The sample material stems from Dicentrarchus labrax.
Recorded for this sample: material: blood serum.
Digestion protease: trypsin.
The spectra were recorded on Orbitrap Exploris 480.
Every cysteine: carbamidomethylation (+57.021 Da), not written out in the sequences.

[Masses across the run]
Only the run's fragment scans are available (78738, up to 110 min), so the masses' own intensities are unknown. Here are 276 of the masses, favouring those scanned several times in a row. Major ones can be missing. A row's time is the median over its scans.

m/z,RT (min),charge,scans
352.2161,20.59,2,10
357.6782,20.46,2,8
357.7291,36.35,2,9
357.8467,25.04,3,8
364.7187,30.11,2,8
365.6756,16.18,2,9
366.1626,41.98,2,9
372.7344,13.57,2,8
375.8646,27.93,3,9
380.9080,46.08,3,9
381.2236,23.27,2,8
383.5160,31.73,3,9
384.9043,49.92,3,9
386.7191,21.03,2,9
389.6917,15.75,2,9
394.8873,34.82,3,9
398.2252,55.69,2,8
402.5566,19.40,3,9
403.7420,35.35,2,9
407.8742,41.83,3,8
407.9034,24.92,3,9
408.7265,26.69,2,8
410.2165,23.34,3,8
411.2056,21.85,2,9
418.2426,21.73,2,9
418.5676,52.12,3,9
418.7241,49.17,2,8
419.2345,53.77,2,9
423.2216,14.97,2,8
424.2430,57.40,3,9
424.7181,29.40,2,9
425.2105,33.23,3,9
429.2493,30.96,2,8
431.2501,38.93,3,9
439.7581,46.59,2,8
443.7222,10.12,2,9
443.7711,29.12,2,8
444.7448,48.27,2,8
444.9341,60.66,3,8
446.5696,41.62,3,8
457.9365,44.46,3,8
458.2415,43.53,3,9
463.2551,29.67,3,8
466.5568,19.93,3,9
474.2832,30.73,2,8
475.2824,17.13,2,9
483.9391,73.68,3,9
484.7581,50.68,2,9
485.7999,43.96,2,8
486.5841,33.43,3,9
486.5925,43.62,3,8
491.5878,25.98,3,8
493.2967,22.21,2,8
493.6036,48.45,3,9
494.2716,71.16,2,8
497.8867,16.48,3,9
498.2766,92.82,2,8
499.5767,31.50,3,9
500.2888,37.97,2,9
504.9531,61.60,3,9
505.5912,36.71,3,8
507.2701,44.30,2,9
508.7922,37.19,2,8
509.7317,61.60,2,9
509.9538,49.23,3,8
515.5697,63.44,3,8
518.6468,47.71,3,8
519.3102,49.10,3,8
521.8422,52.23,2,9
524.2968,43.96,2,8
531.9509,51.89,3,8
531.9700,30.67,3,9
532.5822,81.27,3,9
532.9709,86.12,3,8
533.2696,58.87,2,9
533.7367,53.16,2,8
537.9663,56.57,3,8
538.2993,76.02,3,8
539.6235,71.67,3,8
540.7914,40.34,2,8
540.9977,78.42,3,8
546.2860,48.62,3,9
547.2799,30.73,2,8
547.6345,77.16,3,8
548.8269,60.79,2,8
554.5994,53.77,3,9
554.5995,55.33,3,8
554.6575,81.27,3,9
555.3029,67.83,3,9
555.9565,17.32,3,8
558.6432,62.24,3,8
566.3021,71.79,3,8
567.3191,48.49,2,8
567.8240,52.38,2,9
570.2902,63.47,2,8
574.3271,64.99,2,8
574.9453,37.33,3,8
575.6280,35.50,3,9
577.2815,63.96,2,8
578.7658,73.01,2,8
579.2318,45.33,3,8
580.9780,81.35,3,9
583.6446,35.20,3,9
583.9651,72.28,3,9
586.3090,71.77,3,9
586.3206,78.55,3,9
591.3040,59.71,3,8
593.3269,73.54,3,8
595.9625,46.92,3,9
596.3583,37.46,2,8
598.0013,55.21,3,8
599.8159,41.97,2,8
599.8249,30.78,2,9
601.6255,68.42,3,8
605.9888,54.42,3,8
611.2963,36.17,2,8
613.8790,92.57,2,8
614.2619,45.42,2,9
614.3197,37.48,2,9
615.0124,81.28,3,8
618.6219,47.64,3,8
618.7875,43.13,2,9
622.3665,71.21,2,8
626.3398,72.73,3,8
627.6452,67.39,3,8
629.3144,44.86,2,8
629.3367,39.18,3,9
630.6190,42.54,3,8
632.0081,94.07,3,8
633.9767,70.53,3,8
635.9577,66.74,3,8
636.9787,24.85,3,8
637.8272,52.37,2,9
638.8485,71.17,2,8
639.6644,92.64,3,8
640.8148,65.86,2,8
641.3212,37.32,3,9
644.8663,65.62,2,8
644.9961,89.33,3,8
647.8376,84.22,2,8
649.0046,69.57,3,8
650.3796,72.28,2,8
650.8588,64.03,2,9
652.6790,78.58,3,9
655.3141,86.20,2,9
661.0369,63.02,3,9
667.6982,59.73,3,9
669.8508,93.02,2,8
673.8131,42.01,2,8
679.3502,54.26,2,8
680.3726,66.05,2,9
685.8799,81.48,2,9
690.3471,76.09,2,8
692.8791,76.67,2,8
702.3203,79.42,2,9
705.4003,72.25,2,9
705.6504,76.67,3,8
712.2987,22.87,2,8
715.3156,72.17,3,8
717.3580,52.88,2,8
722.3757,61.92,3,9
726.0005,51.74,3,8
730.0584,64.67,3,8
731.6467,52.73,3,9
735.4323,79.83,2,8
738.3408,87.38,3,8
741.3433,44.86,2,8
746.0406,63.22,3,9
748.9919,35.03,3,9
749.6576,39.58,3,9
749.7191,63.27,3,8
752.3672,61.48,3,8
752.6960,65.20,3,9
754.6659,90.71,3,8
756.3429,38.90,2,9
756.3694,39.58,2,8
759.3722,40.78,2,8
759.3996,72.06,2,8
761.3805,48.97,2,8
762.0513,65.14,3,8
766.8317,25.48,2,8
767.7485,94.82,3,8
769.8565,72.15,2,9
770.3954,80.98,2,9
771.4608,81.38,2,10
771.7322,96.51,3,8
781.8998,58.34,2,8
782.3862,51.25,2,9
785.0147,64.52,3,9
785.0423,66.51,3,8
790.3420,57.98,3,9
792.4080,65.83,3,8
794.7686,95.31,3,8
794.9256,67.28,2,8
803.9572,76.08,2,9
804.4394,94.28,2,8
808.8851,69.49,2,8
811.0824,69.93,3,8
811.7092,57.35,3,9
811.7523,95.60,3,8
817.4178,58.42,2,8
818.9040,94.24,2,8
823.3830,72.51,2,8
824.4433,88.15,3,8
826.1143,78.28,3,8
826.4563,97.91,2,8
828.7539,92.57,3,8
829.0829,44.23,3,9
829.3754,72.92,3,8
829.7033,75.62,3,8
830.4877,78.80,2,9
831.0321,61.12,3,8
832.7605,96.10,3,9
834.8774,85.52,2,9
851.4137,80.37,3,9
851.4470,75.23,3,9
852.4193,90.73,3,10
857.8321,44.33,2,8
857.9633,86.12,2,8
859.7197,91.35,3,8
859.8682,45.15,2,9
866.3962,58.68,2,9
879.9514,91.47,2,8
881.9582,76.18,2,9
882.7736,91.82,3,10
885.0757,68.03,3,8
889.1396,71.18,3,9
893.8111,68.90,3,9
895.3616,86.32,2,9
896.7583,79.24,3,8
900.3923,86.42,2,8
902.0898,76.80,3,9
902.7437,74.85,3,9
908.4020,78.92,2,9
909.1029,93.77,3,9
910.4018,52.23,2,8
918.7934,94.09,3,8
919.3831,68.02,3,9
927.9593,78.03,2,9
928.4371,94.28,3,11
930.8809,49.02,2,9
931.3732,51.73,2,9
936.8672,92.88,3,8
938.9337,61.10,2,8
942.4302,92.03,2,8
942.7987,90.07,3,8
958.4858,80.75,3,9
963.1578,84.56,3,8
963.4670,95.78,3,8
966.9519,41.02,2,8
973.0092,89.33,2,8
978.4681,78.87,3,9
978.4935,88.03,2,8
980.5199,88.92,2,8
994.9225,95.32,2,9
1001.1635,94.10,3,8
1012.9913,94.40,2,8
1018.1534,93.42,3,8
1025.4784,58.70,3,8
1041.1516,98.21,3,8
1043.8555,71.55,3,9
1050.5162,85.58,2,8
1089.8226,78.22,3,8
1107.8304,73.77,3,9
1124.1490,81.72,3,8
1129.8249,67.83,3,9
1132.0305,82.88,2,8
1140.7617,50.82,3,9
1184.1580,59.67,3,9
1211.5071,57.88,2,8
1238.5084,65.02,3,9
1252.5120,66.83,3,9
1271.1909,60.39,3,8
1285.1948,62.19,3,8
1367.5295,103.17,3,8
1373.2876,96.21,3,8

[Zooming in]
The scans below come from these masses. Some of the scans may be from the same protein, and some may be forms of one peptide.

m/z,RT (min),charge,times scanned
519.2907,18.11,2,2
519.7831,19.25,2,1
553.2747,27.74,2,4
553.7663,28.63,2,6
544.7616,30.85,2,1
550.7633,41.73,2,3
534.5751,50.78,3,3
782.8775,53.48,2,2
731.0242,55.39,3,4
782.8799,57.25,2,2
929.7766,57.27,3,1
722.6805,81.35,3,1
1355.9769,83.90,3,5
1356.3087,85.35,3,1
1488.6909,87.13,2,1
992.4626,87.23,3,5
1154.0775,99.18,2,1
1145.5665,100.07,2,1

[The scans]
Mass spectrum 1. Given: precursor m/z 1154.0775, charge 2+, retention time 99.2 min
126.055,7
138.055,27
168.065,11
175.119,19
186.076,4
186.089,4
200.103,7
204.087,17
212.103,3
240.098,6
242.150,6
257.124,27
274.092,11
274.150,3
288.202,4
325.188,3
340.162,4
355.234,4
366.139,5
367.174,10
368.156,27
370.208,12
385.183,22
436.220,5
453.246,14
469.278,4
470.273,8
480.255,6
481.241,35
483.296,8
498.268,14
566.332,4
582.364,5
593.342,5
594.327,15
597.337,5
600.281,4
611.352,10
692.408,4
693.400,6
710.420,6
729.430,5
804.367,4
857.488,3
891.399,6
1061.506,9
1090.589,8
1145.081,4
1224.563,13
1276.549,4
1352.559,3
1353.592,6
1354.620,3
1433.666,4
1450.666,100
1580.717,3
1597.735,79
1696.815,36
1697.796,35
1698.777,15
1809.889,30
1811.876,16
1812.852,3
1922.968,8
Top candidate: QGAQILVFPEYGLSGFYFDR
Match confidence: 0.99
Source protein: Biotinidase (A0A8C4ELY3)
Ions assigned: 1450.666 = y12 | 1597.735 = y13 | 1696.815 = y14 | 481.241 = b5-17 | 1809.889 = y15 | 257.124 = b3 | 368.156 = b4-17 | 385.183 = b4 | 175.119 = y1 | 594.327 = b6-17 | 498.268 = b5 | 1224.563 = y10 | 370.208 = internal GAQI | 611.352 = b6 | 367.174 = b4-18 | 1061.506 = y9 | 1922.968 = y16 | 470.273 = a5 | 200.103 = internal AQ | 710.420 = b7 | 480.255 = b5-18 | 693.400 = b7-17 | 242.150 = internal QI | 891.399 = y7 | 240.098 = b3-17 | 593.342 = b6-18 | 600.281 = y4 | 1145.081 = parent-18^2 | 692.408 = b7-18 | 804.367 = y6 | 355.234 = internal QIL | 186.089 = b2 | 1580.717 = y13-17 | 857.488 = b8

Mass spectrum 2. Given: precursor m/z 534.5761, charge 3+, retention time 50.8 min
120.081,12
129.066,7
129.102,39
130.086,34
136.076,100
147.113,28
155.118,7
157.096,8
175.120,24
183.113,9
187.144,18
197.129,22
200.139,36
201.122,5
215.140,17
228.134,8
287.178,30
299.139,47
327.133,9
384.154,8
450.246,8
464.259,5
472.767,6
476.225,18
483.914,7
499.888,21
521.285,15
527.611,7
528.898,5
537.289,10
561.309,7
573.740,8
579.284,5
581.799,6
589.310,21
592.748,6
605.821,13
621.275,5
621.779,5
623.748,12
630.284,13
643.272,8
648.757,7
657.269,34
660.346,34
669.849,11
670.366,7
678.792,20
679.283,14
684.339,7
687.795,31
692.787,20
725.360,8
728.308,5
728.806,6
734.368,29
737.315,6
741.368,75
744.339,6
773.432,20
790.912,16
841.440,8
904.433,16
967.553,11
Top candidate: NLDIYEQQAAEAAK with a calcium ion in place of two protons (+37.947 Da); the site is not settled
Match confidence: 0.40
Source protein: Biotinidase (A0A8C4ELY3), if the peptide is right
Ions assigned: 136.076 = imm(Y) | 129.102 = y1-18 | 200.139 = a2 | 130.086 = y1-17 | 687.795 = y12^2 | 147.113 = y1 | 678.792 = y12-18^2 | 679.283 = y12-17^2 | 630.284 = y11^2 | 573.740 = y10^2 | 228.134 = b2 | 744.339 = y13^2 | 201.122 = y2-17 | 528.898 = parent-17^3 | 621.779 = y11-18^2+i | 621.275 = y11-18^2

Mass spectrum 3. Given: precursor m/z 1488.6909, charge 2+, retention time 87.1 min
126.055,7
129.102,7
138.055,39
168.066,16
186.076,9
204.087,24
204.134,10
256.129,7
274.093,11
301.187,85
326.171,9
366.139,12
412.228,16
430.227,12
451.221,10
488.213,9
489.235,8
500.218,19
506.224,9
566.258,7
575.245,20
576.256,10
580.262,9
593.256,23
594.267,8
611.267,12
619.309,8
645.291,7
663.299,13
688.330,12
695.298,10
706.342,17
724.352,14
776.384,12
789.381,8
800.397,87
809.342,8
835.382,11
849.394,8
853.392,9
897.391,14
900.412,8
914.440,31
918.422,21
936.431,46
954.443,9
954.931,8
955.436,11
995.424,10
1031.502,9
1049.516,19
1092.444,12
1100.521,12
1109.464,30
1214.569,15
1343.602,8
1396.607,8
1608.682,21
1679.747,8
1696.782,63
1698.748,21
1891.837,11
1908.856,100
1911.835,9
Top candidate: SSVSSYLETIPDPQQENWNPCLEPGK selected as M+1
Match confidence: 0.98
Source protein: Biotinidase (A0A8C4ELY3)
Ions assigned: 1908.856 = y16 | 800.397 = y7 | 301.187 = y3 | 1696.782 = y14 | 936.431 = b9-18 | 914.440 = y8 | 593.256 = b6-18 | 1049.516 = b10-18 | 500.218 = internal PCLE | 706.342 = b7-18 | 1214.569 = y10 | 724.352 = b7 | 430.227 = y4 | 611.267 = b6 | 1100.521 = y9 | 835.382 = b8-18 | 955.436 = y16^2+i | 1891.837 = y16-17 | 204.134 = y2 | 451.221 = internal SSYL | 695.298 = internal PDPQQE | 853.392 = b8 | 954.443 = b9 | 326.171 = internal IPD | 954.931 = y16^2 | 1343.602 = y11 | 1679.747 = y14-17 | 129.102 = y1-18 | 566.258 = internal PDPQQ | 256.129 = b3-18

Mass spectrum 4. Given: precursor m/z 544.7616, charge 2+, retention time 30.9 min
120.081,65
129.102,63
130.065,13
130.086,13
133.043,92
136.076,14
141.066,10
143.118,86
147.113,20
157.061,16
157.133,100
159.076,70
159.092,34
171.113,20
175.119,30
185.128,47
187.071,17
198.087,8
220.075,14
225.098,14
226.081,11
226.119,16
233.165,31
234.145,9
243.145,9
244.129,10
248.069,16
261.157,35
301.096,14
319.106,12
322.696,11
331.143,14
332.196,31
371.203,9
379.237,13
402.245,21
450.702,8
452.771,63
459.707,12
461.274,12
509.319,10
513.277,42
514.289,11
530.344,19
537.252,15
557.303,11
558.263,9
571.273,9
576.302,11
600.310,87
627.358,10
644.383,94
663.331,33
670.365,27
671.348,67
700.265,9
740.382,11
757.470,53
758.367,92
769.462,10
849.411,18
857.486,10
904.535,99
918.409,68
Top candidate: GICSASGLN[Ammonia-loss]AR
Match confidence: 0.70
Source protein: Cystatin fetuin-A-type domain-containing protein (A0A8C4HJ01), if the peptide is right
Ions assigned: 133.043 = imm(C(cam)) | 600.310 = y6 | 143.118 = a2 | 918.409 = y9 | 671.348 = y7 | 513.277 = y5 | 175.119 = y1 | 171.113 = b2 | 331.143 = b3 | 301.096 = internal CSA-18 | 319.106 = internal CSA | 459.707 = y9^2 | 450.702 = y9-18^2

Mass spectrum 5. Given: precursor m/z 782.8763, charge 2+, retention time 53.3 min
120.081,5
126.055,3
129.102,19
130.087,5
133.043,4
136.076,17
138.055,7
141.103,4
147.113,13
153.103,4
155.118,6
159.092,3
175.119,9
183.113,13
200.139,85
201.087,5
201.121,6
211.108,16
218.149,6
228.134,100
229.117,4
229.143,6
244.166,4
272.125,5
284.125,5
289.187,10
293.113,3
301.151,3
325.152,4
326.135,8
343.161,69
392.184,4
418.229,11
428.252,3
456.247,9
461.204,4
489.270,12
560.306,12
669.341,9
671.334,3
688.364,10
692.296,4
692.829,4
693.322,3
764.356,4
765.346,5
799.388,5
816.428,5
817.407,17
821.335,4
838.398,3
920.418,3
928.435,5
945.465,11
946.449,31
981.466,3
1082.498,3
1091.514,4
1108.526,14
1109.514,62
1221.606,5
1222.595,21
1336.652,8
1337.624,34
Top candidate: NLDIYEQ[Deamidated]QAAEAAK
Match confidence: 0.98
Source protein: Biotinidase (A0A8C4ELY3)
Ions assigned: 228.134 = b2 | 200.139 = a2 | 343.161 = b3 | 1109.514 = y10 | 1337.624 = y12 | 946.449 = y9 | 1222.595 = y11 | 129.102 = y1-18 | 817.407 = y8 | 136.076 = imm(Y) | 211.108 = b2-17 | 147.113 = y1 | 560.306 = y6 | 489.270 = y5 | 418.229 = y4 | 289.187 = y3 | 688.364 = y7 | 456.247 = b4 | 326.135 = b3-17 | 201.121 = y2-17 | 218.149 = y2 | 928.435 = y9-18 | 799.388 = y8-18 | 201.087 = internal AE | 130.087 = y1-17 | 272.125 = internal AAE | 229.117 = internal LD | 392.184 = internal DIY | 325.152 = b3-18 | 293.113 = internal YE | 671.334 = y7-17 | 428.252 = a4

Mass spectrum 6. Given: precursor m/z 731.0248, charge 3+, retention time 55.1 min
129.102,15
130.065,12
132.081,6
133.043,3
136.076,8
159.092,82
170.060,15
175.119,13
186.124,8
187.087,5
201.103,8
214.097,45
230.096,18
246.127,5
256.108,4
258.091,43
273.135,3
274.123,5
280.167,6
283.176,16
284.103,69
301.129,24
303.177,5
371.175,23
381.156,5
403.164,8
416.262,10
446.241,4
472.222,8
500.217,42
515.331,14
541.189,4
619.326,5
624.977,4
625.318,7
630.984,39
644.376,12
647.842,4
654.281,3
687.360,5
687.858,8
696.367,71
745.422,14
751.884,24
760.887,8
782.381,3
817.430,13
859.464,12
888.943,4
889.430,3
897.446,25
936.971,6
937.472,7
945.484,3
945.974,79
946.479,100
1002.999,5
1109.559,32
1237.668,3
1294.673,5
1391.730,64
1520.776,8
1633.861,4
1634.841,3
Top candidate: WNPCLEPGKYSNTEVLQR
Match confidence: 0.99
Source protein: Biotinidase (A0A8C4ELY3)
Ions assigned: 946.479 = y16^2+i | 159.092 = imm(W) | 945.974 = y16^2 | 696.367 = y12^2 | 284.103 = b2-17 | 1391.730 = y12 | 258.091 = internal PC | 500.217 = internal PCLE | 630.984 = y16^3 | 1109.559 = y9 | 897.446 = y15^2 | 301.129 = b2 | 751.884 = y13-18^2 | 371.175 = internal PCL | 230.096 = internal PC-28 | 283.176 = internal PGK | 515.331 = y4 | 745.422 = y6 | 817.430 = y14^2 | 175.119 = y1 | 859.464 = y7 | 644.376 = y5 | 416.262 = y3 | 136.076 = imm(Y) | 760.887 = y13^2 | 403.164 = internal CLE | 687.858 = y12-17^2 | 186.124 = internal GK | 1520.776 = y13 | 937.472 = y16-18^2+i | 936.971 = y16-18^2 | 619.326 = y10^2 | 1294.673 = y11 | 274.123 = internal CL | 246.127 = internal CL-28 | 1002.999 = y17^2 | 381.156 = b3-17 | 687.360 = y12-18^2 | 303.177 = y2 | 647.842 = y11^2 | 446.241 = internal PGKY | 1633.861 = y14 | 541.189 = b4-17 | 273.135 = a2 | 133.043 = imm(C(cam))

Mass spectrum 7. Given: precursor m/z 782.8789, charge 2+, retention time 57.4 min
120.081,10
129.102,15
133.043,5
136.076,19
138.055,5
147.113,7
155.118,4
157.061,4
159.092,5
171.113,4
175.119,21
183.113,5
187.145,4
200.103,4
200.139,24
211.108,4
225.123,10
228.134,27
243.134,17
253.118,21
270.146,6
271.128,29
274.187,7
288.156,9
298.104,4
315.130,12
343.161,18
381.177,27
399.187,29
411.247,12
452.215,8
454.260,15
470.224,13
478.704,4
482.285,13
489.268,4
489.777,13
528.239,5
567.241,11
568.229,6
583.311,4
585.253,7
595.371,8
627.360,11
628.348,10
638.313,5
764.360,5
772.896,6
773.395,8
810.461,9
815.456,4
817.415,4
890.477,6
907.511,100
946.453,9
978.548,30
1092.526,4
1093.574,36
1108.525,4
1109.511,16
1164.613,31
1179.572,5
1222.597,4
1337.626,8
Same precursor as scan 5, but 4 min later. Shared peaks include that scan's b2, b3, y1, y5, y9, y10, y11 and y12.
Top candidate: NLDIYEQ[Deamidated]QAAEAAK
Match confidence: 0.55
Alternative assignments: NLDIYEQQ[Deamidated]AAEAAK 0.40
The fragments leave the site open.
Source protein: Biotinidase (A0A8C4ELY3)
Ions assigned, taking the likeliest candidate: 228.134 = b2 | 200.139 = a2 | 136.076 = imm(Y) | 343.161 = b3 | 1109.511 = y10 | 129.102 = y1-18 | 946.453 = y9 | 1337.626 = y12 | 147.113 = y1 | 211.108 = b2-17 | 1222.597 = y11 | 489.268 = y5

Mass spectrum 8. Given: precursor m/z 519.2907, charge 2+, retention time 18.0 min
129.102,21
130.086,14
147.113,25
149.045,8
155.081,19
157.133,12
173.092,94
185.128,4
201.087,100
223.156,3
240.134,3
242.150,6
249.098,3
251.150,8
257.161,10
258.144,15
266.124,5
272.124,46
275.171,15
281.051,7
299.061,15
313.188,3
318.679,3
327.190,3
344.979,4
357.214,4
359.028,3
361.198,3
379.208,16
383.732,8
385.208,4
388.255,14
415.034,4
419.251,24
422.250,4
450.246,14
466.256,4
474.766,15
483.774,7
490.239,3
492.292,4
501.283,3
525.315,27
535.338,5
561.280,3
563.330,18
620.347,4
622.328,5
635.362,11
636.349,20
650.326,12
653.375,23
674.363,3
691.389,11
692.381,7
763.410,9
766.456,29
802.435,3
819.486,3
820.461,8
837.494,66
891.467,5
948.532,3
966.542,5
Top candidate: AEALQHIQK
Match confidence: 0.99
Source protein: Biotinidase (A0A8C4ELY3)
Ions assigned: 201.087 = b2 | 173.092 = a2 | 837.494 = y7 | 272.124 = b3 | 766.456 = y6 | 525.315 = y4 | 147.113 = y1 | 419.251 = y7^2 | 653.375 = y5 | 129.102 = y1-18 | 636.349 = y5-17 | 379.208 = internal LQH | 275.171 = y2 | 258.144 = y2-17 | 474.766 = y8-18^2 | 388.255 = y3 | 130.086 = y1-17 | 450.246 = internal ALQH | 650.326 = b6 | 157.133 = internal AL-28 | 257.161 = y2-18 | 763.410 = b7 | 383.732 = y6^2 | 820.461 = y7-17 | 251.150 = internal HI | 483.774 = y8^2 | 242.150 = internal LQ | 891.467 = b8 | 966.542 = y8 | 622.328 = a6 | 266.124 = internal QH | 185.128 = internal AL | 385.208 = b4 | 357.214 = a4 | 492.292 = internal LQHI | 313.188 = internal ALQ | 318.679 = y5-17^2 | 327.190 = y5^2 | 223.156 = internal HI-28 | 948.532 = y8-18

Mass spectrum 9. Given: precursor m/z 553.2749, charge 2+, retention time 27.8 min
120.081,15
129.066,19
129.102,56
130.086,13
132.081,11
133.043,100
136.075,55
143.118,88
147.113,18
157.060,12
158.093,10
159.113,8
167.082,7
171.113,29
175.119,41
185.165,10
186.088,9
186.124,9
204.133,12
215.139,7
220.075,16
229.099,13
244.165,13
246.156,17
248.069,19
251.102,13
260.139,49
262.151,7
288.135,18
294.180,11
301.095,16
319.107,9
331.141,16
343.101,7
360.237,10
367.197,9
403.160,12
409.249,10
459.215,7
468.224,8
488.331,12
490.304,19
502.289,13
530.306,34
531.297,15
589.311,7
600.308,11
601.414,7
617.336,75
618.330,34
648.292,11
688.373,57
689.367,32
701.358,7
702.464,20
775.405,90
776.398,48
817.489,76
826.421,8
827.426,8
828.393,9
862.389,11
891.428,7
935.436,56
Top candidate: GICSASGLNAR
Match confidence: 0.99
Source protein: Cystatin fetuin-A-type domain-containing protein (A0A8C4HJ01)
Ions assigned: 133.043 = imm(C(cam)) | 775.405 = y8 | 143.118 = a2 | 617.336 = y6 | 688.373 = y7 | 935.436 = y9 | 175.119 = y1 | 530.306 = y5 | 171.113 = b2 | 246.156 = y2 | 331.141 = b3 | 301.095 = internal CSA-18 | 600.308 = y6-17 | 158.093 = y1-17 | 319.107 = internal CSA | 468.224 = y9^2 | 459.215 = y9-18^2

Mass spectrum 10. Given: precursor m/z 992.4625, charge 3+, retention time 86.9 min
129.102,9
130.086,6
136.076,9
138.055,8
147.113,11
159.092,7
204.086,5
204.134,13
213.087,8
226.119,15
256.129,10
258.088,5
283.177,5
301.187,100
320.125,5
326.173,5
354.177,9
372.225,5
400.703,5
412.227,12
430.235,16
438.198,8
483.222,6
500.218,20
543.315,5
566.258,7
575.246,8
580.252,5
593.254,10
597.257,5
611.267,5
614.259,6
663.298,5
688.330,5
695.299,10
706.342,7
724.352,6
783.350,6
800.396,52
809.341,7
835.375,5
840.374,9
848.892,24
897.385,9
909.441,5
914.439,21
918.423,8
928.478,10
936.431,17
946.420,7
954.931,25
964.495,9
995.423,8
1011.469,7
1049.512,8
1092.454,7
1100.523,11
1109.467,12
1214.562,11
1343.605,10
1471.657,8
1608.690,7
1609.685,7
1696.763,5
Top candidate: SSVSSYLETIPDPQQENWNPCLEPGK
Match confidence: 0.99
Source protein: Biotinidase (A0A8C4ELY3)
Ions assigned: 301.187 = y3 | 800.396 = y7 | 954.931 = y16^2 | 848.892 = y14^2 | 914.439 = y8 | 500.218 = internal PCLE | 936.431 = b9-18 | 226.119 = internal PQ | 204.134 = y2 | 1214.562 = y10 | 147.113 = y1 | 1100.523 = y9 | 256.129 = b3-18 | 695.299 = internal PDPQQE | 593.254 = b6-18 | 1343.605 = y11 | 129.102 = y1-18 | 354.177 = internal PQQ | 136.076 = imm(Y) | 840.374 = y14-17^2 | 213.087 = internal PD | 1471.657 = y12 | 438.198 = internal PDPQ | 1049.512 = b10-18 | 159.092 = imm(W) | 1011.469 = y17^2 | 566.258 = internal PDPQQ | 946.420 = y16-17^2 | 706.342 = b7-18 | 724.352 = b7 | 483.222 = internal PQQE | 130.086 = y1-17 | 326.173 = internal IPD | 543.315 = y5 | 283.177 = y3-18 | 1696.763 = y14 | 400.703 = y7^2 | 611.267 = b6 | 835.375 = b8-18 | 663.298 = y11-18^2

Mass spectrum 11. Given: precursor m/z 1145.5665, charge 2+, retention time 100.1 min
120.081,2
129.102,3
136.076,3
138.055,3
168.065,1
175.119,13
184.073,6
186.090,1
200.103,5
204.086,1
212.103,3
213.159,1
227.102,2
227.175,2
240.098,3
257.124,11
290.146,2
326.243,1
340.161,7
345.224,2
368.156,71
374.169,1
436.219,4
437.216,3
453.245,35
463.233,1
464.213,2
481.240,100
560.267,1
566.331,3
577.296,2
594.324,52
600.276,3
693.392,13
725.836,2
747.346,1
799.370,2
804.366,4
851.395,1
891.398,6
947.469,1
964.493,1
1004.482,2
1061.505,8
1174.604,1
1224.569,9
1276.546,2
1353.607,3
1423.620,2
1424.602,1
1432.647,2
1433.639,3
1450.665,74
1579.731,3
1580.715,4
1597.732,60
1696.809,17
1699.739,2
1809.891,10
Against scan 1, the neutral mass is about 17.02 Da lighter. Recurring here: that scan's y6, y7, y9, y10, y12, y13, y14 and y15. Shifted by that mass: that scan's b3 to 240.098, b4 to 368.156, b5 to 481.240, b6 to 594.324, b7 to 693.392.
Top candidate: [Gln->pyro-Glu]-QGAQILVFPEYGLSGFYFDR
Match confidence: 0.99
Source protein: Biotinidase (A0A8C4ELY3)
Ions assigned: 481.240 = b5 | 1450.665 = y12 | 368.156 = b4 | 1597.732 = y13 | 594.324 = b6 | 453.245 = a5 | 1696.809 = y14 | 175.119 = y1 | 693.392 = b7 | 257.124 = internal GAQ | 1809.891 = y15 | 1224.569 = y10 | 1061.505 = y9 | 340.161 = a4 | 891.398 = y7 | 200.103 = internal AQ | 804.366 = y6 | 1580.715 = y13-17 | 600.276 = y4 | 437.216 = y3 | 212.103 = a3 | 240.098 = b3 | 1433.639 = y12-17 | 1353.607 = y11 | 566.331 = a6 | 136.076 = imm(Y) | 1579.731 = y13-18 | 725.836 = y12^2 | 120.081 = imm(F) | 464.213 = b5-17 | 227.102 = internal PE | 227.175 = internal IL | 577.296 = b6-17 | 799.370 = y13^2 | 1004.482 = y8 | 1432.647 = y12-18 | 290.146 = y2 | 747.346 = y5 | 326.243 = internal ILV | 213.159 = internal LV | 374.169 = internal FPE | 463.233 = b5-18 | 560.267 = internal PEYGL

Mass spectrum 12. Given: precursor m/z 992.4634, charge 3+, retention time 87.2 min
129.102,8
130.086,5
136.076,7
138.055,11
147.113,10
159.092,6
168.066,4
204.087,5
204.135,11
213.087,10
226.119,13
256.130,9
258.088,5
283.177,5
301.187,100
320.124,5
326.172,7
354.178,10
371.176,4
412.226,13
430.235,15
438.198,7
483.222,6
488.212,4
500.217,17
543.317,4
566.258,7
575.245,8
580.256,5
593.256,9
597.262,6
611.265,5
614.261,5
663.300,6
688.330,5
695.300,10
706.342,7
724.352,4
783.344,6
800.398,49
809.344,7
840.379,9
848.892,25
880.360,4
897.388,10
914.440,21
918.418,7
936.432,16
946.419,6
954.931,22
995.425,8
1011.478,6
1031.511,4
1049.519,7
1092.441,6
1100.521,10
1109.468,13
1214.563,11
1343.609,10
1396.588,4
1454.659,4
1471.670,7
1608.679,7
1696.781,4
The same precursor as scan 10 and at about the same time. Recurring here: scan 10's y9, y10, y11, y12, y14, y14^2, y16^2 and y17^2.
Top candidate: SSVSSYLETIPDPQQENWNPCLEPGK
Match confidence: 0.99
Source protein: Biotinidase (A0A8C4ELY3)
Ions assigned: 301.187 = y3 | 800.398 = y7 | 848.892 = y14^2 | 954.931 = y16^2 | 914.440 = y8 | 500.217 = internal PCLE | 936.432 = b9-18 | 430.235 = y4 | 226.119 = internal PQ | 204.135 = y2 | 1214.563 = y10 | 1343.609 = y11 | 213.087 = internal PD | 147.113 = y1 | 695.300 = internal PDPQQE | 1100.521 = y9 | 354.178 = internal PQQ | 256.130 = b3-18 | 840.379 = y14-17^2 | 593.256 = b6-18 | 129.102 = y1-18 | 566.258 = internal PDPQQ | 1471.670 = y12 | 1049.519 = b10-18 | 706.342 = b7-18 | 136.076 = imm(Y) | 326.172 = internal IPD | 438.198 = internal PDPQ | 483.222 = internal PQQE | 946.419 = y16-17^2 | 1011.478 = y17^2 | 159.092 = imm(W) | 783.344 = internal PQQENW | 597.262 = internal PQQEN | 663.300 = y11-18^2 | 283.177 = y3-18 | 130.086 = y1-17 | 611.265 = b6 | 1696.781 = y14 | 724.352 = b7 | 371.176 = internal PCL | 543.317 = y5

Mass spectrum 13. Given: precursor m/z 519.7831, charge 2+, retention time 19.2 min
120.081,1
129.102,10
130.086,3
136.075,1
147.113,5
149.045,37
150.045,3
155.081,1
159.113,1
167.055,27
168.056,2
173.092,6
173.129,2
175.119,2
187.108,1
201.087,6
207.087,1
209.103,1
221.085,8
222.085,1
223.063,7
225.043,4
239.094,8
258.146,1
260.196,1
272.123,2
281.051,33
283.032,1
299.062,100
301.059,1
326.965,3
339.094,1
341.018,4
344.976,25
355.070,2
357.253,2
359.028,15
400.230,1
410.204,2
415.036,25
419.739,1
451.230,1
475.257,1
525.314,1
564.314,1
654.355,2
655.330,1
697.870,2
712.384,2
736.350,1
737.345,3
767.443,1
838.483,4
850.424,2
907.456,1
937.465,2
Relative to scan 8, the neutral mass is about 0.98 Da heavier. The peaks in common include scan 8's b2, b3, y1 and y4. Shifted by that mass, divided by the ion's charge: that scan's y5 to 654.355, y6 to 767.443, y7 to 838.483, y7^2 to 419.739.
Top candidate: AEALQ[Deamidated]HIQK
Match confidence: 0.75
Source protein: Biotinidase (A0A8C4ELY3), if the peptide is right
Ions assigned: 129.102 = y1-18 | 173.092 = a2 | 201.087 = b2 | 147.113 = y1 | 838.483 = y7 | 130.086 = y1-17 | 272.123 = b3 | 654.355 = y5 | 767.443 = y6 | 525.314 = y4 | 475.257 = y8-18^2 | 419.739 = y7^2 | 258.146 = y2-17

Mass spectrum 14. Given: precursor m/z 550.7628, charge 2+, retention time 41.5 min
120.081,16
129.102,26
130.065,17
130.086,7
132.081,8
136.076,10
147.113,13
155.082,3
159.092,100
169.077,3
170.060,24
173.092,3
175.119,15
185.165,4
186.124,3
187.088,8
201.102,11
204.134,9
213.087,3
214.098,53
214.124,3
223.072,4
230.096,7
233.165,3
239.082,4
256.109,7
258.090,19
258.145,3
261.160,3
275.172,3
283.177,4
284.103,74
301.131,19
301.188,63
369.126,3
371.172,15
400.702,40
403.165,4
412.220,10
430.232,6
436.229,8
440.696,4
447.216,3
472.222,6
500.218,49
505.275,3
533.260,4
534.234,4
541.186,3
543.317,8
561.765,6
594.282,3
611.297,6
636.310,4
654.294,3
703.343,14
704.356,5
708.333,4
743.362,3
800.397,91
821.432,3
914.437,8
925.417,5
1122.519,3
Against scan 6, the neutral mass is about 1090.54 Da lighter. The peaks in common include scan 6's b2. Shifted by that mass, divided by the ion's charge: that scan's y11 to 204.134 (y2 here), y12 to 301.188 (y3 here), y13 to 430.232 (y4 here), y14 to 543.317 (y5 here), y16^2 to 400.702 (y7^2 here).
Top candidate: WNPCLEPGK
Match confidence: 0.99
Source protein: Biotinidase (A0A8C4ELY3)
Ions assigned: 159.092 = imm(W) | 800.397 = y7 | 284.103 = b2-17 | 301.188 = y3 | 500.218 = internal PCLE | 400.702 = y7^2 | 129.102 = y1-18 | 258.090 = internal PC | 301.131 = b2 | 371.172 = internal PCL | 703.343 = y6 | 147.113 = y1 | 412.220 = y4-18 | 204.134 = y2 | 543.317 = y5 | 914.437 = y8 | 230.096 = internal PC-28 | 130.086 = y1-17 | 430.232 = y4 | 403.165 = internal CLE | 283.177 = y3-18 | 186.124 = y2-18 | 155.082 = internal PG | 541.186 = b4-17 | 654.294 = internal PCLEPG

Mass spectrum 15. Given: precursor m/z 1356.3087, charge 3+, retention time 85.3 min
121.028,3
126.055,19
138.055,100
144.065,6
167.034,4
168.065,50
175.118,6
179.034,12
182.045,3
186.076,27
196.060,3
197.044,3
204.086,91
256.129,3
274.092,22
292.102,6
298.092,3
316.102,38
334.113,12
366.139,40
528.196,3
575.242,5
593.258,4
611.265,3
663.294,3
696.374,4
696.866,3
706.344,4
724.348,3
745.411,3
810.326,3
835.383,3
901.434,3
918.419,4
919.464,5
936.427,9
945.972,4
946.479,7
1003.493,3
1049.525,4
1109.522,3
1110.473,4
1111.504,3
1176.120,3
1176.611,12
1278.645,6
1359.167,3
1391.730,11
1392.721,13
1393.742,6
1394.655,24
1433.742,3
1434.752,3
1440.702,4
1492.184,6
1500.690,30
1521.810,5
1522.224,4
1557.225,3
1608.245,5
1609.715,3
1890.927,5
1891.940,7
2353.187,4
Top candidate: SSVSSYLETIPDPQQENWN[Deamidated]PCLEPGKYSNTEVLQR
Match confidence: 0.45
Alternative assignments: SSVSSYLETIPDPQQEN[Deamidated]WNPCLEPGKYSNTEVLQR 0.15; SSVSSYLETIPDPQ[Deamidated]QENWNPCLEPGKYSNTEVLQR 0.10; SSVSSYLETIPDPQQ[Deamidated]ENWNPCLEPGKYSNTEVLQR 0.10
The fragments leave the site open.
Source protein: Biotinidase (A0A8C4ELY3)
Ions assigned, taking the likeliest candidate: 1500.690 = y25^2 | 1394.655 = y23^2 | 1391.730 = y12 | 936.427 = b9-18 | 946.479 = y8 | 1891.940 = y16+i | 175.118 = y1 | 1492.184 = y25-17^2 | 1890.927 = y16 | 696.374 = y12^2 | 945.972 = y16^2 | 593.258 = b6-18 | 1049.525 = b10-18 | 706.344 = b7-18 | 1557.225 = y26^2 | 745.411 = y6 | 835.383 = b8-18 | 256.129 = b3-18 | 611.265 = b6 | 1003.493 = y17^2 | 724.348 = b7

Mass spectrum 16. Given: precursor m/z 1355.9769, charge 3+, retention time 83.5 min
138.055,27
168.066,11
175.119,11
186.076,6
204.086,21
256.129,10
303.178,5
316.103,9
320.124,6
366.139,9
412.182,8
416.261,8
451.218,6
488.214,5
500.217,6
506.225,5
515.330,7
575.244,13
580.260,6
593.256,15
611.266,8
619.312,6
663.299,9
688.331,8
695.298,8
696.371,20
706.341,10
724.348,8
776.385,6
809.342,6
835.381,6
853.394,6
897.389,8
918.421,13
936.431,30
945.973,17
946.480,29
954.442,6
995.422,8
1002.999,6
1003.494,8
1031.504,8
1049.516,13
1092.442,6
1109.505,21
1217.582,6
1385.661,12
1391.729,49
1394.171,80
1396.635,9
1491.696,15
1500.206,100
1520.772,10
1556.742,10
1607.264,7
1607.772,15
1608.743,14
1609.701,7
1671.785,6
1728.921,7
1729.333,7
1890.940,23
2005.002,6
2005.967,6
Compared with scan 12, the neutral mass is about 1090.54 Da heavier. Recurring here: scan 12's b6 and b7. Shifted by that mass, divided by the ion's charge: scan 12's y3 to 1391.729 (y12 here), y4 to 1520.772 (y13 here), y7 to 1890.940 (y16 here), y14^2 to 1394.171 (y23^2 here), y16^2 to 1500.206 (y25^2 here).
Top candidate: SSVSSYLETIPDPQQENWNPCLEPGKYSNTEVLQR
Match confidence: 0.90
Source protein: Biotinidase (A0A8C4ELY3)
Ions assigned: 1500.206 = y25^2 | 1394.171 = y23^2 | 1391.729 = y12 | 936.431 = b9-18 | 946.480 = y16^2+i | 1890.940 = y16 | 696.371 = y12^2 | 945.973 = y16^2 | 1491.696 = y25-17^2 | 593.256 = b6-18 | 1607.772 = y27^2+i | 1049.516 = b10-18 | 1385.661 = y23-17^2 | 175.119 = y1 | 706.341 = b7-18 | 1556.742 = y26^2 | 256.129 = b3-18 | 1520.772 = y13 | 611.266 = b6 | 695.298 = internal PDPQQE | 1003.494 = y17^2+i | 724.348 = b7 | 416.261 = y3 | 515.330 = y4 | 1607.264 = y27^2 | 835.381 = b8-18 | 954.442 = b9 | 451.218 = internal SSYL | 1671.785 = y28^2 | 500.217 = internal PCLE | 853.394 = b8 | 1217.582 = y20^2 | 1002.999 = y17^2 | 303.178 = y2

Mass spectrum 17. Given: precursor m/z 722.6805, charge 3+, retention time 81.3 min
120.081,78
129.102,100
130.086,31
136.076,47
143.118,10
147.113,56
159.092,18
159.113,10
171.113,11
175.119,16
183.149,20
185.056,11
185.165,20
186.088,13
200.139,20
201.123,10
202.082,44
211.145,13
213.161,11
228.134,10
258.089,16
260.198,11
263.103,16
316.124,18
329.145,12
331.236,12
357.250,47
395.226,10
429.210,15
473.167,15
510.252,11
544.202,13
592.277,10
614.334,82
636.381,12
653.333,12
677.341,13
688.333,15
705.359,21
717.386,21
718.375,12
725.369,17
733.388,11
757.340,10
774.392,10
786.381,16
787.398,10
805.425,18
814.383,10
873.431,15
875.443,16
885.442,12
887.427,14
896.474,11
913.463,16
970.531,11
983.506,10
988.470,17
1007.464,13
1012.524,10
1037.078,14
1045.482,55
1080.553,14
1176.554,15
Top candidate: SNNLYLVANMGDMQPCPLK selected as M+1
Match confidence: 0.99
Source protein: Biotinidase (A0A8C4ELY3)
Ions assigned: 129.102 = y1-18 | 614.334 = y5 | 147.113 = y1 | 1045.482 = y9 | 136.076 = imm(Y) | 357.250 = y3 | 202.082 = b2 | 130.086 = y1-17 | 705.359 = b6 | 200.139 = internal NL-28 | 183.149 = internal PL-28 | 185.165 = internal LV-28 | 316.124 = b3 | 725.369 = y6-17 | 258.089 = internal PC | 873.431 = y7 | 429.210 = b4 | 688.333 = b6-17 | 186.088 = internal AN | 211.145 = internal PL | 260.198 = y2 | 213.161 = internal LV | 185.056 = b2-17 | 171.113 = internal VA | 787.398 = b7-17 | 143.118 = internal VA-28 | 592.277 = b5 | 228.134 = internal NL

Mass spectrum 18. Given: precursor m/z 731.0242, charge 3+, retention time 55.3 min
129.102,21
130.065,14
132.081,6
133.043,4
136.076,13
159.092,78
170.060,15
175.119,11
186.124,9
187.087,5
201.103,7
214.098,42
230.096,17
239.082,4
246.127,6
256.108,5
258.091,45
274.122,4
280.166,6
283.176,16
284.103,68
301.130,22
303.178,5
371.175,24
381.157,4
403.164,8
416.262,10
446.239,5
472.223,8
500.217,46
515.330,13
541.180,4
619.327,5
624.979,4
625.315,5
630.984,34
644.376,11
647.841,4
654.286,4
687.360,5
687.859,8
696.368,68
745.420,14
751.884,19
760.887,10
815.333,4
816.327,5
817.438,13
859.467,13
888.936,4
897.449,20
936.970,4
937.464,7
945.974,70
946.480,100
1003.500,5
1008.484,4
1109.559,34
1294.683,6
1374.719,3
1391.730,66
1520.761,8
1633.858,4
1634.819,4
Same precursor as scan 6 and at about the same time. The peaks in common include that scan's y12^2, y13, y13^2, y14, y14^2, y15^2, y16^2 and y16^3.
Top candidate: WNPCLEPGKYSNTEVLQR
Match confidence: 0.99
Source protein: Biotinidase (A0A8C4ELY3)
Ions assigned: 946.480 = y16^2+i | 159.092 = imm(W) | 945.974 = y16^2 | 696.368 = y12^2 | 284.103 = b2-17 | 1391.730 = y12 | 500.217 = internal PCLE | 258.091 = internal PC | 630.984 = y16^3 | 1109.559 = y9 | 371.175 = internal PCL | 301.130 = b2 | 897.449 = y15^2 | 751.884 = y13-18^2 | 230.096 = internal PC-28 | 283.176 = internal PGK | 745.420 = y6 | 859.467 = y7 | 136.076 = imm(Y) | 817.438 = y14^2 | 515.330 = y4 | 644.376 = y5 | 175.119 = y1 | 760.887 = y13^2 | 416.262 = y3 | 186.124 = internal GK | 1520.761 = y13 | 687.859 = y12-17^2 | 403.164 = internal CLE | 937.464 = y16-17^2 | 1294.683 = y11 | 246.127 = internal CL-28 | 687.360 = y12-18^2 | 619.327 = y10^2 | 446.239 = internal PGKY | 303.178 = y2 | 274.122 = internal CL | 381.157 = b3-17 | 133.043 = imm(C(cam)) | 647.841 = y11^2 | 936.970 = y16-18^2 | 1633.858 = y14 | 888.936 = y15-17^2

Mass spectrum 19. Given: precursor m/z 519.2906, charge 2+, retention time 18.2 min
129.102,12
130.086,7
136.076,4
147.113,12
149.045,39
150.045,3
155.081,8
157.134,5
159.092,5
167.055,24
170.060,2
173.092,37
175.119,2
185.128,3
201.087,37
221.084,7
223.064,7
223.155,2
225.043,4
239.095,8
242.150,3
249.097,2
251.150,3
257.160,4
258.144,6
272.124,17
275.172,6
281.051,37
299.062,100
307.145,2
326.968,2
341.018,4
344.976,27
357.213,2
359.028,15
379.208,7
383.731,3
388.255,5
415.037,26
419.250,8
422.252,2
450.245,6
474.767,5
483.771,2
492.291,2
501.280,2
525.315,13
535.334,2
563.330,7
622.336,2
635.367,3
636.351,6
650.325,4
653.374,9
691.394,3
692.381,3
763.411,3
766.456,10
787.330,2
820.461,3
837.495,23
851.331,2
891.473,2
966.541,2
The same precursor as scan 8 and at about the same time. Shared peaks include scan 8's y4, y5, y6, y6^2, y7, y7^2, y8 and y8^2.
Top candidate: AEALQHIQK
Match confidence: 0.99
Source protein: Biotinidase (A0A8C4ELY3)
Ions assigned: 201.087 = b2 | 173.092 = a2 | 837.495 = y7 | 272.124 = b3 | 525.315 = y4 | 129.102 = y1-18 | 147.113 = y1 | 766.456 = y6 | 653.374 = y5 | 419.250 = y7^2 | 379.208 = internal LQH | 130.086 = y1-17 | 258.144 = y2-17 | 275.172 = y2 | 450.245 = internal ALQH | 636.351 = y5-17 | 474.767 = y8-18^2 | 388.255 = y3 | 257.160 = y2-18 | 650.325 = b6 | 820.461 = y7-17 | 383.731 = y6^2 | 763.411 = b7 | 492.291 = internal LQHI | 891.473 = b8 | 483.771 = y8^2 | 966.541 = y8

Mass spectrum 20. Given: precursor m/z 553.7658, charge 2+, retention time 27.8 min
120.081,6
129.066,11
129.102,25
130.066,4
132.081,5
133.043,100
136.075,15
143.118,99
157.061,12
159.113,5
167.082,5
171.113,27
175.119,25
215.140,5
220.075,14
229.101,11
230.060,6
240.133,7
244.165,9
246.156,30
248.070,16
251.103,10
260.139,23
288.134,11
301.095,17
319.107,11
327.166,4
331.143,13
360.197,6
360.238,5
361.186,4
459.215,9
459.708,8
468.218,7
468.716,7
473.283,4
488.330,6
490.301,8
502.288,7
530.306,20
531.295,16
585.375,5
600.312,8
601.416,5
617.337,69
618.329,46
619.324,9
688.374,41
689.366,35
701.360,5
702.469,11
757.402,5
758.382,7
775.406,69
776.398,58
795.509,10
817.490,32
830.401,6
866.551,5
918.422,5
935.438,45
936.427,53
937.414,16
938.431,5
Compared with scan 9, this peptide measures about 0.98 Da heavier. The peaks in common include that scan's b2, b3, y1 and y2. Moved by the same mass: scan 9's y5 to 531.295, y6 to 618.329, y7 to 689.366, y8 to 776.398, y9 to 936.427.
Top candidate: GICSASGLN[Deamidated]AR
Match confidence: 0.80
Source protein: Cystatin fetuin-A-type domain-containing protein (A0A8C4HJ01), if the peptide is right
Ions assigned: 133.043 = imm(C(cam)) | 143.118 = a2 | 776.398 = y8 | 936.427 = y9 | 618.329 = y6 | 689.366 = y7 | 246.156 = y2 | 171.113 = b2 | 175.119 = y1 | 531.295 = y5 | 331.143 = b3 | 319.107 = internal CSA | 600.312 = y6-18 | 459.708 = y9-18^2 | 758.382 = y8-18 | 468.716 = y9^2 | 918.422 = y9-18 | 361.186 = y3

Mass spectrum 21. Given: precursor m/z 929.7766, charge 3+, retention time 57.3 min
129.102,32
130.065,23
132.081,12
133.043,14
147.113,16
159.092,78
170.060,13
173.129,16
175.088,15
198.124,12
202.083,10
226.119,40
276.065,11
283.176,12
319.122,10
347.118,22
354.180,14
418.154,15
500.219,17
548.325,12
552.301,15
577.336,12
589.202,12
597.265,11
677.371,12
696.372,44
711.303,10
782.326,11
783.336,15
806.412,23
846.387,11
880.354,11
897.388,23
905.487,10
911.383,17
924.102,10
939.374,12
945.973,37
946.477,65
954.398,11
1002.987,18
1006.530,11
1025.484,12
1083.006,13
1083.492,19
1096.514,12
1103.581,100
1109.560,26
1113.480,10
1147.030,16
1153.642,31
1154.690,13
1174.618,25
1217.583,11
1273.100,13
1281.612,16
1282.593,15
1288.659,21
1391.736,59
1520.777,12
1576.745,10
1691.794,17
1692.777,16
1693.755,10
Against scan 6, the neutral mass is about 596.26 Da heavier. Shared peaks include that scan's y9, y12, y12^2, y13, y16^2 and y17^2. Shifted by that mass: scan 6's b2 to 897.388 (b7 here).
Top candidate: PQQENWNPCLEPGKYSNTEVLQR
Match confidence: 0.90
Source protein: Biotinidase (A0A8C4ELY3)
Ions assigned: 159.092 = imm(W) | 946.477 = y16^2+i | 1391.736 = y12 | 696.372 = y12^2 | 226.119 = b2 | 945.973 = y16^2 | 1109.560 = y9 | 897.388 = b7 | 1002.987 = y17^2 | 500.219 = internal PCLE | 1281.612 = y21^2 | 783.336 = b6 | 133.043 = imm(C(cam)) | 354.180 = b3 | 1273.100 = y21-17^2 | 1520.777 = y13 | 198.124 = a2 | 283.176 = internal PGK | 1217.583 = y20^2 | 880.354 = b7-17 | 597.265 = b5 | 924.102 = parent-17^3 | 202.083 = internal SN

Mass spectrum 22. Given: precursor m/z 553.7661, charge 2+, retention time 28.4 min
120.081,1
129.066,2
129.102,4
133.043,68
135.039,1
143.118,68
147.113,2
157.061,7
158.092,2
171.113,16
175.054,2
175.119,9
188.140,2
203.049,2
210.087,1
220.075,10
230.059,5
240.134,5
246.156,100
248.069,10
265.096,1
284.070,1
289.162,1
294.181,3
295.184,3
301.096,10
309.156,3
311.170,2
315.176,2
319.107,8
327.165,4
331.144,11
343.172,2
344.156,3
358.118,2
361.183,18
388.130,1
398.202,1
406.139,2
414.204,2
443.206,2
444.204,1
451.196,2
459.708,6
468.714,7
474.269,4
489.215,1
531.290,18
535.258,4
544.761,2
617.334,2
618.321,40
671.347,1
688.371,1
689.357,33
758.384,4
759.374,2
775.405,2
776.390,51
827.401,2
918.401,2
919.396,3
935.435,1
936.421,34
Against scan 9, the neutral mass is about 0.98 Da heavier. Shared peaks include scan 9's b2, b3, y1 and y2. Shifted by that mass: scan 9's y5 to 531.290, y6 to 618.321, y7 to 689.357, y8 to 776.390, y9 to 936.421.
Top candidate: GICSASGLN[Deamidated]AR
Match confidence: 0.99
Source protein: Cystatin fetuin-A-type domain-containing protein (A0A8C4HJ01)
Ions assigned: 246.156 = y2 | 143.118 = a2 | 133.043 = imm(C(cam)) | 776.390 = y8 | 618.321 = y6 | 936.421 = y9 | 689.357 = y7 | 361.183 = y3 | 531.290 = y5 | 171.113 = b2 | 331.144 = b3 | 301.096 = internal CSA-18 | 248.069 = internal CS | 220.075 = internal CS-28 | 175.119 = y1 | 319.107 = internal CSA | 468.714 = y9^2 | 459.708 = y9-18^2 | 230.059 = internal CS-18 | 474.269 = y4 | 758.384 = y8-18 | 344.156 = y3-17 | 919.396 = y9-17 | 918.401 = y9-18 | 544.761 = parent-18^2 | 343.172 = y3-18 | 406.139 = internal CSAS | 158.092 = y1-17 | 671.347 = y7-18 | 489.215 = b5

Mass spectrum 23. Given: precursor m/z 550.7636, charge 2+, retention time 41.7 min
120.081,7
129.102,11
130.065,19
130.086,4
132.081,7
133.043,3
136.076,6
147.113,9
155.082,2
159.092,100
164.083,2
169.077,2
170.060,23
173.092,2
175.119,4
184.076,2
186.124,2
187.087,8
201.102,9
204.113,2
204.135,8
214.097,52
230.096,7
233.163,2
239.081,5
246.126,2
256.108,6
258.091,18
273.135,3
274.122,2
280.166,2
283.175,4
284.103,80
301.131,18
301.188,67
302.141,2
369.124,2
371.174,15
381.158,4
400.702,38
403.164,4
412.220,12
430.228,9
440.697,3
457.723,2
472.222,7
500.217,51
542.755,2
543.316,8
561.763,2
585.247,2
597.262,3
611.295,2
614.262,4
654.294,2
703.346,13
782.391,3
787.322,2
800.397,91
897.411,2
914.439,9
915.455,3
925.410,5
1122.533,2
The same precursor as scan 14 and at about the same time. Shared peaks include that scan's y2, y3, y4, y5, y6, y7, y7^2 and y8.
Top candidate: WNPCLEPGK
Match confidence: 0.99
Source protein: Biotinidase (A0A8C4ELY3)
Ions assigned: 159.092 = imm(W) | 800.397 = y7 | 284.103 = b2-17 | 301.188 = y3 | 500.217 = internal PCLE | 400.702 = y7^2 | 301.131 = b2 | 258.091 = internal PC | 371.174 = internal PCL | 703.346 = y6 | 412.220 = y4-18 | 129.102 = y1-18 | 147.113 = y1 | 430.228 = y4 | 914.439 = y8 | 204.135 = y2 | 543.316 = y5 | 230.096 = internal PC-28 | 283.175 = y3-18 | 381.158 = b3-17 | 403.164 = internal CLE | 130.086 = y1-17 | 782.391 = y7-18 | 273.135 = a2 | 133.043 = imm(C(cam)) | 654.294 = internal PCLEPG | 186.124 = y2-18 | 155.082 = internal PG | 897.411 = y8-17 | 246.126 = internal CL-28 | 274.122 = internal CL | 457.723 = y8^2

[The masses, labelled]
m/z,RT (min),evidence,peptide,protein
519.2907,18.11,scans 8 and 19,AEALQHIQK,Biotinidase (A0A8C4ELY3)
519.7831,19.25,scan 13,AEALQ[Deamidated]HIQK (uncertain),"Biotinidase (A0A8C4ELY3), if the peptide is right"
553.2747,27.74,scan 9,GICSASGLNAR,Cystatin fetuin-A-type domain-containing protein (A0A8C4HJ01)
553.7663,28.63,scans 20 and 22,GICSASGLN[Deamidated]AR,Cystatin fetuin-A-type domain-containing protein (A0A8C4HJ01)
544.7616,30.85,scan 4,GICSASGLN[Ammonia-loss]AR (uncertain),"Cystatin fetuin-A-type domain-containing protein (A0A8C4HJ01), if the peptide is right"
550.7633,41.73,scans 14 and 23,WNPCLEPGK,Biotinidase (A0A8C4ELY3)
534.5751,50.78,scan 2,"NLDIYEQQAAEAAK, carrying a calcium ion in place of two protons (+37.947 Da) at an undetermined site (only a guess)","Biotinidase (A0A8C4ELY3), if the peptide is right"
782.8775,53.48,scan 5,NLDIYEQ[Deamidated]QAAEAAK,Biotinidase (A0A8C4ELY3)
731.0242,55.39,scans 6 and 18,WNPCLEPGKYSNTEVLQR,Biotinidase (A0A8C4ELY3)
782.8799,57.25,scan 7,NLDIYEQ[Deamidated]QAAEAAK (site uncertain),Biotinidase (A0A8C4ELY3)
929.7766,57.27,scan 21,PQQENWNPCLEPGKYSNTEVLQR,Biotinidase (A0A8C4ELY3)
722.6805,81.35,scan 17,SNNLYLVANMGDMQPCPLK selected as M+1,Biotinidase (A0A8C4ELY3)
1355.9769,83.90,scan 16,SSVSSYLETIPDPQQENWNPCLEPGKYSNTEVLQR,Biotinidase (A0A8C4ELY3)
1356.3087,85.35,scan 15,SSVSSYLETIPDPQQENWN[Deamidated]PCLEPGKYSNTEVLQR (site uncertain),Biotinidase (A0A8C4ELY3)
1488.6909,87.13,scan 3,SSVSSYLETIPDPQQENWNPCLEPGK selected as M+1,Biotinidase (A0A8C4ELY3)
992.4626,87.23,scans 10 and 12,SSVSSYLETIPDPQQENWNPCLEPGK,Biotinidase (A0A8C4ELY3)
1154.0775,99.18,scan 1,QGAQILVFPEYGLSGFYFDR,Biotinidase (A0A8C4ELY3)
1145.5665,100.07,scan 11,[Gln->pyro-Glu]-QGAQILVFPEYGLSGFYFDR,Biotinidase (A0A8C4ELY3)

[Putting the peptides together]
- Scans 1, 3, 5, 6, 7, 8, 10, 11, 12, 14, 15, 16, 17, 18, 19, 21 and 23: 9 peptides of Biotinidase (A0A8C4ELY3). These scans cover residues 69-146 and 153-171 of its 537 residues. Scans 2 and 13 may belong here too.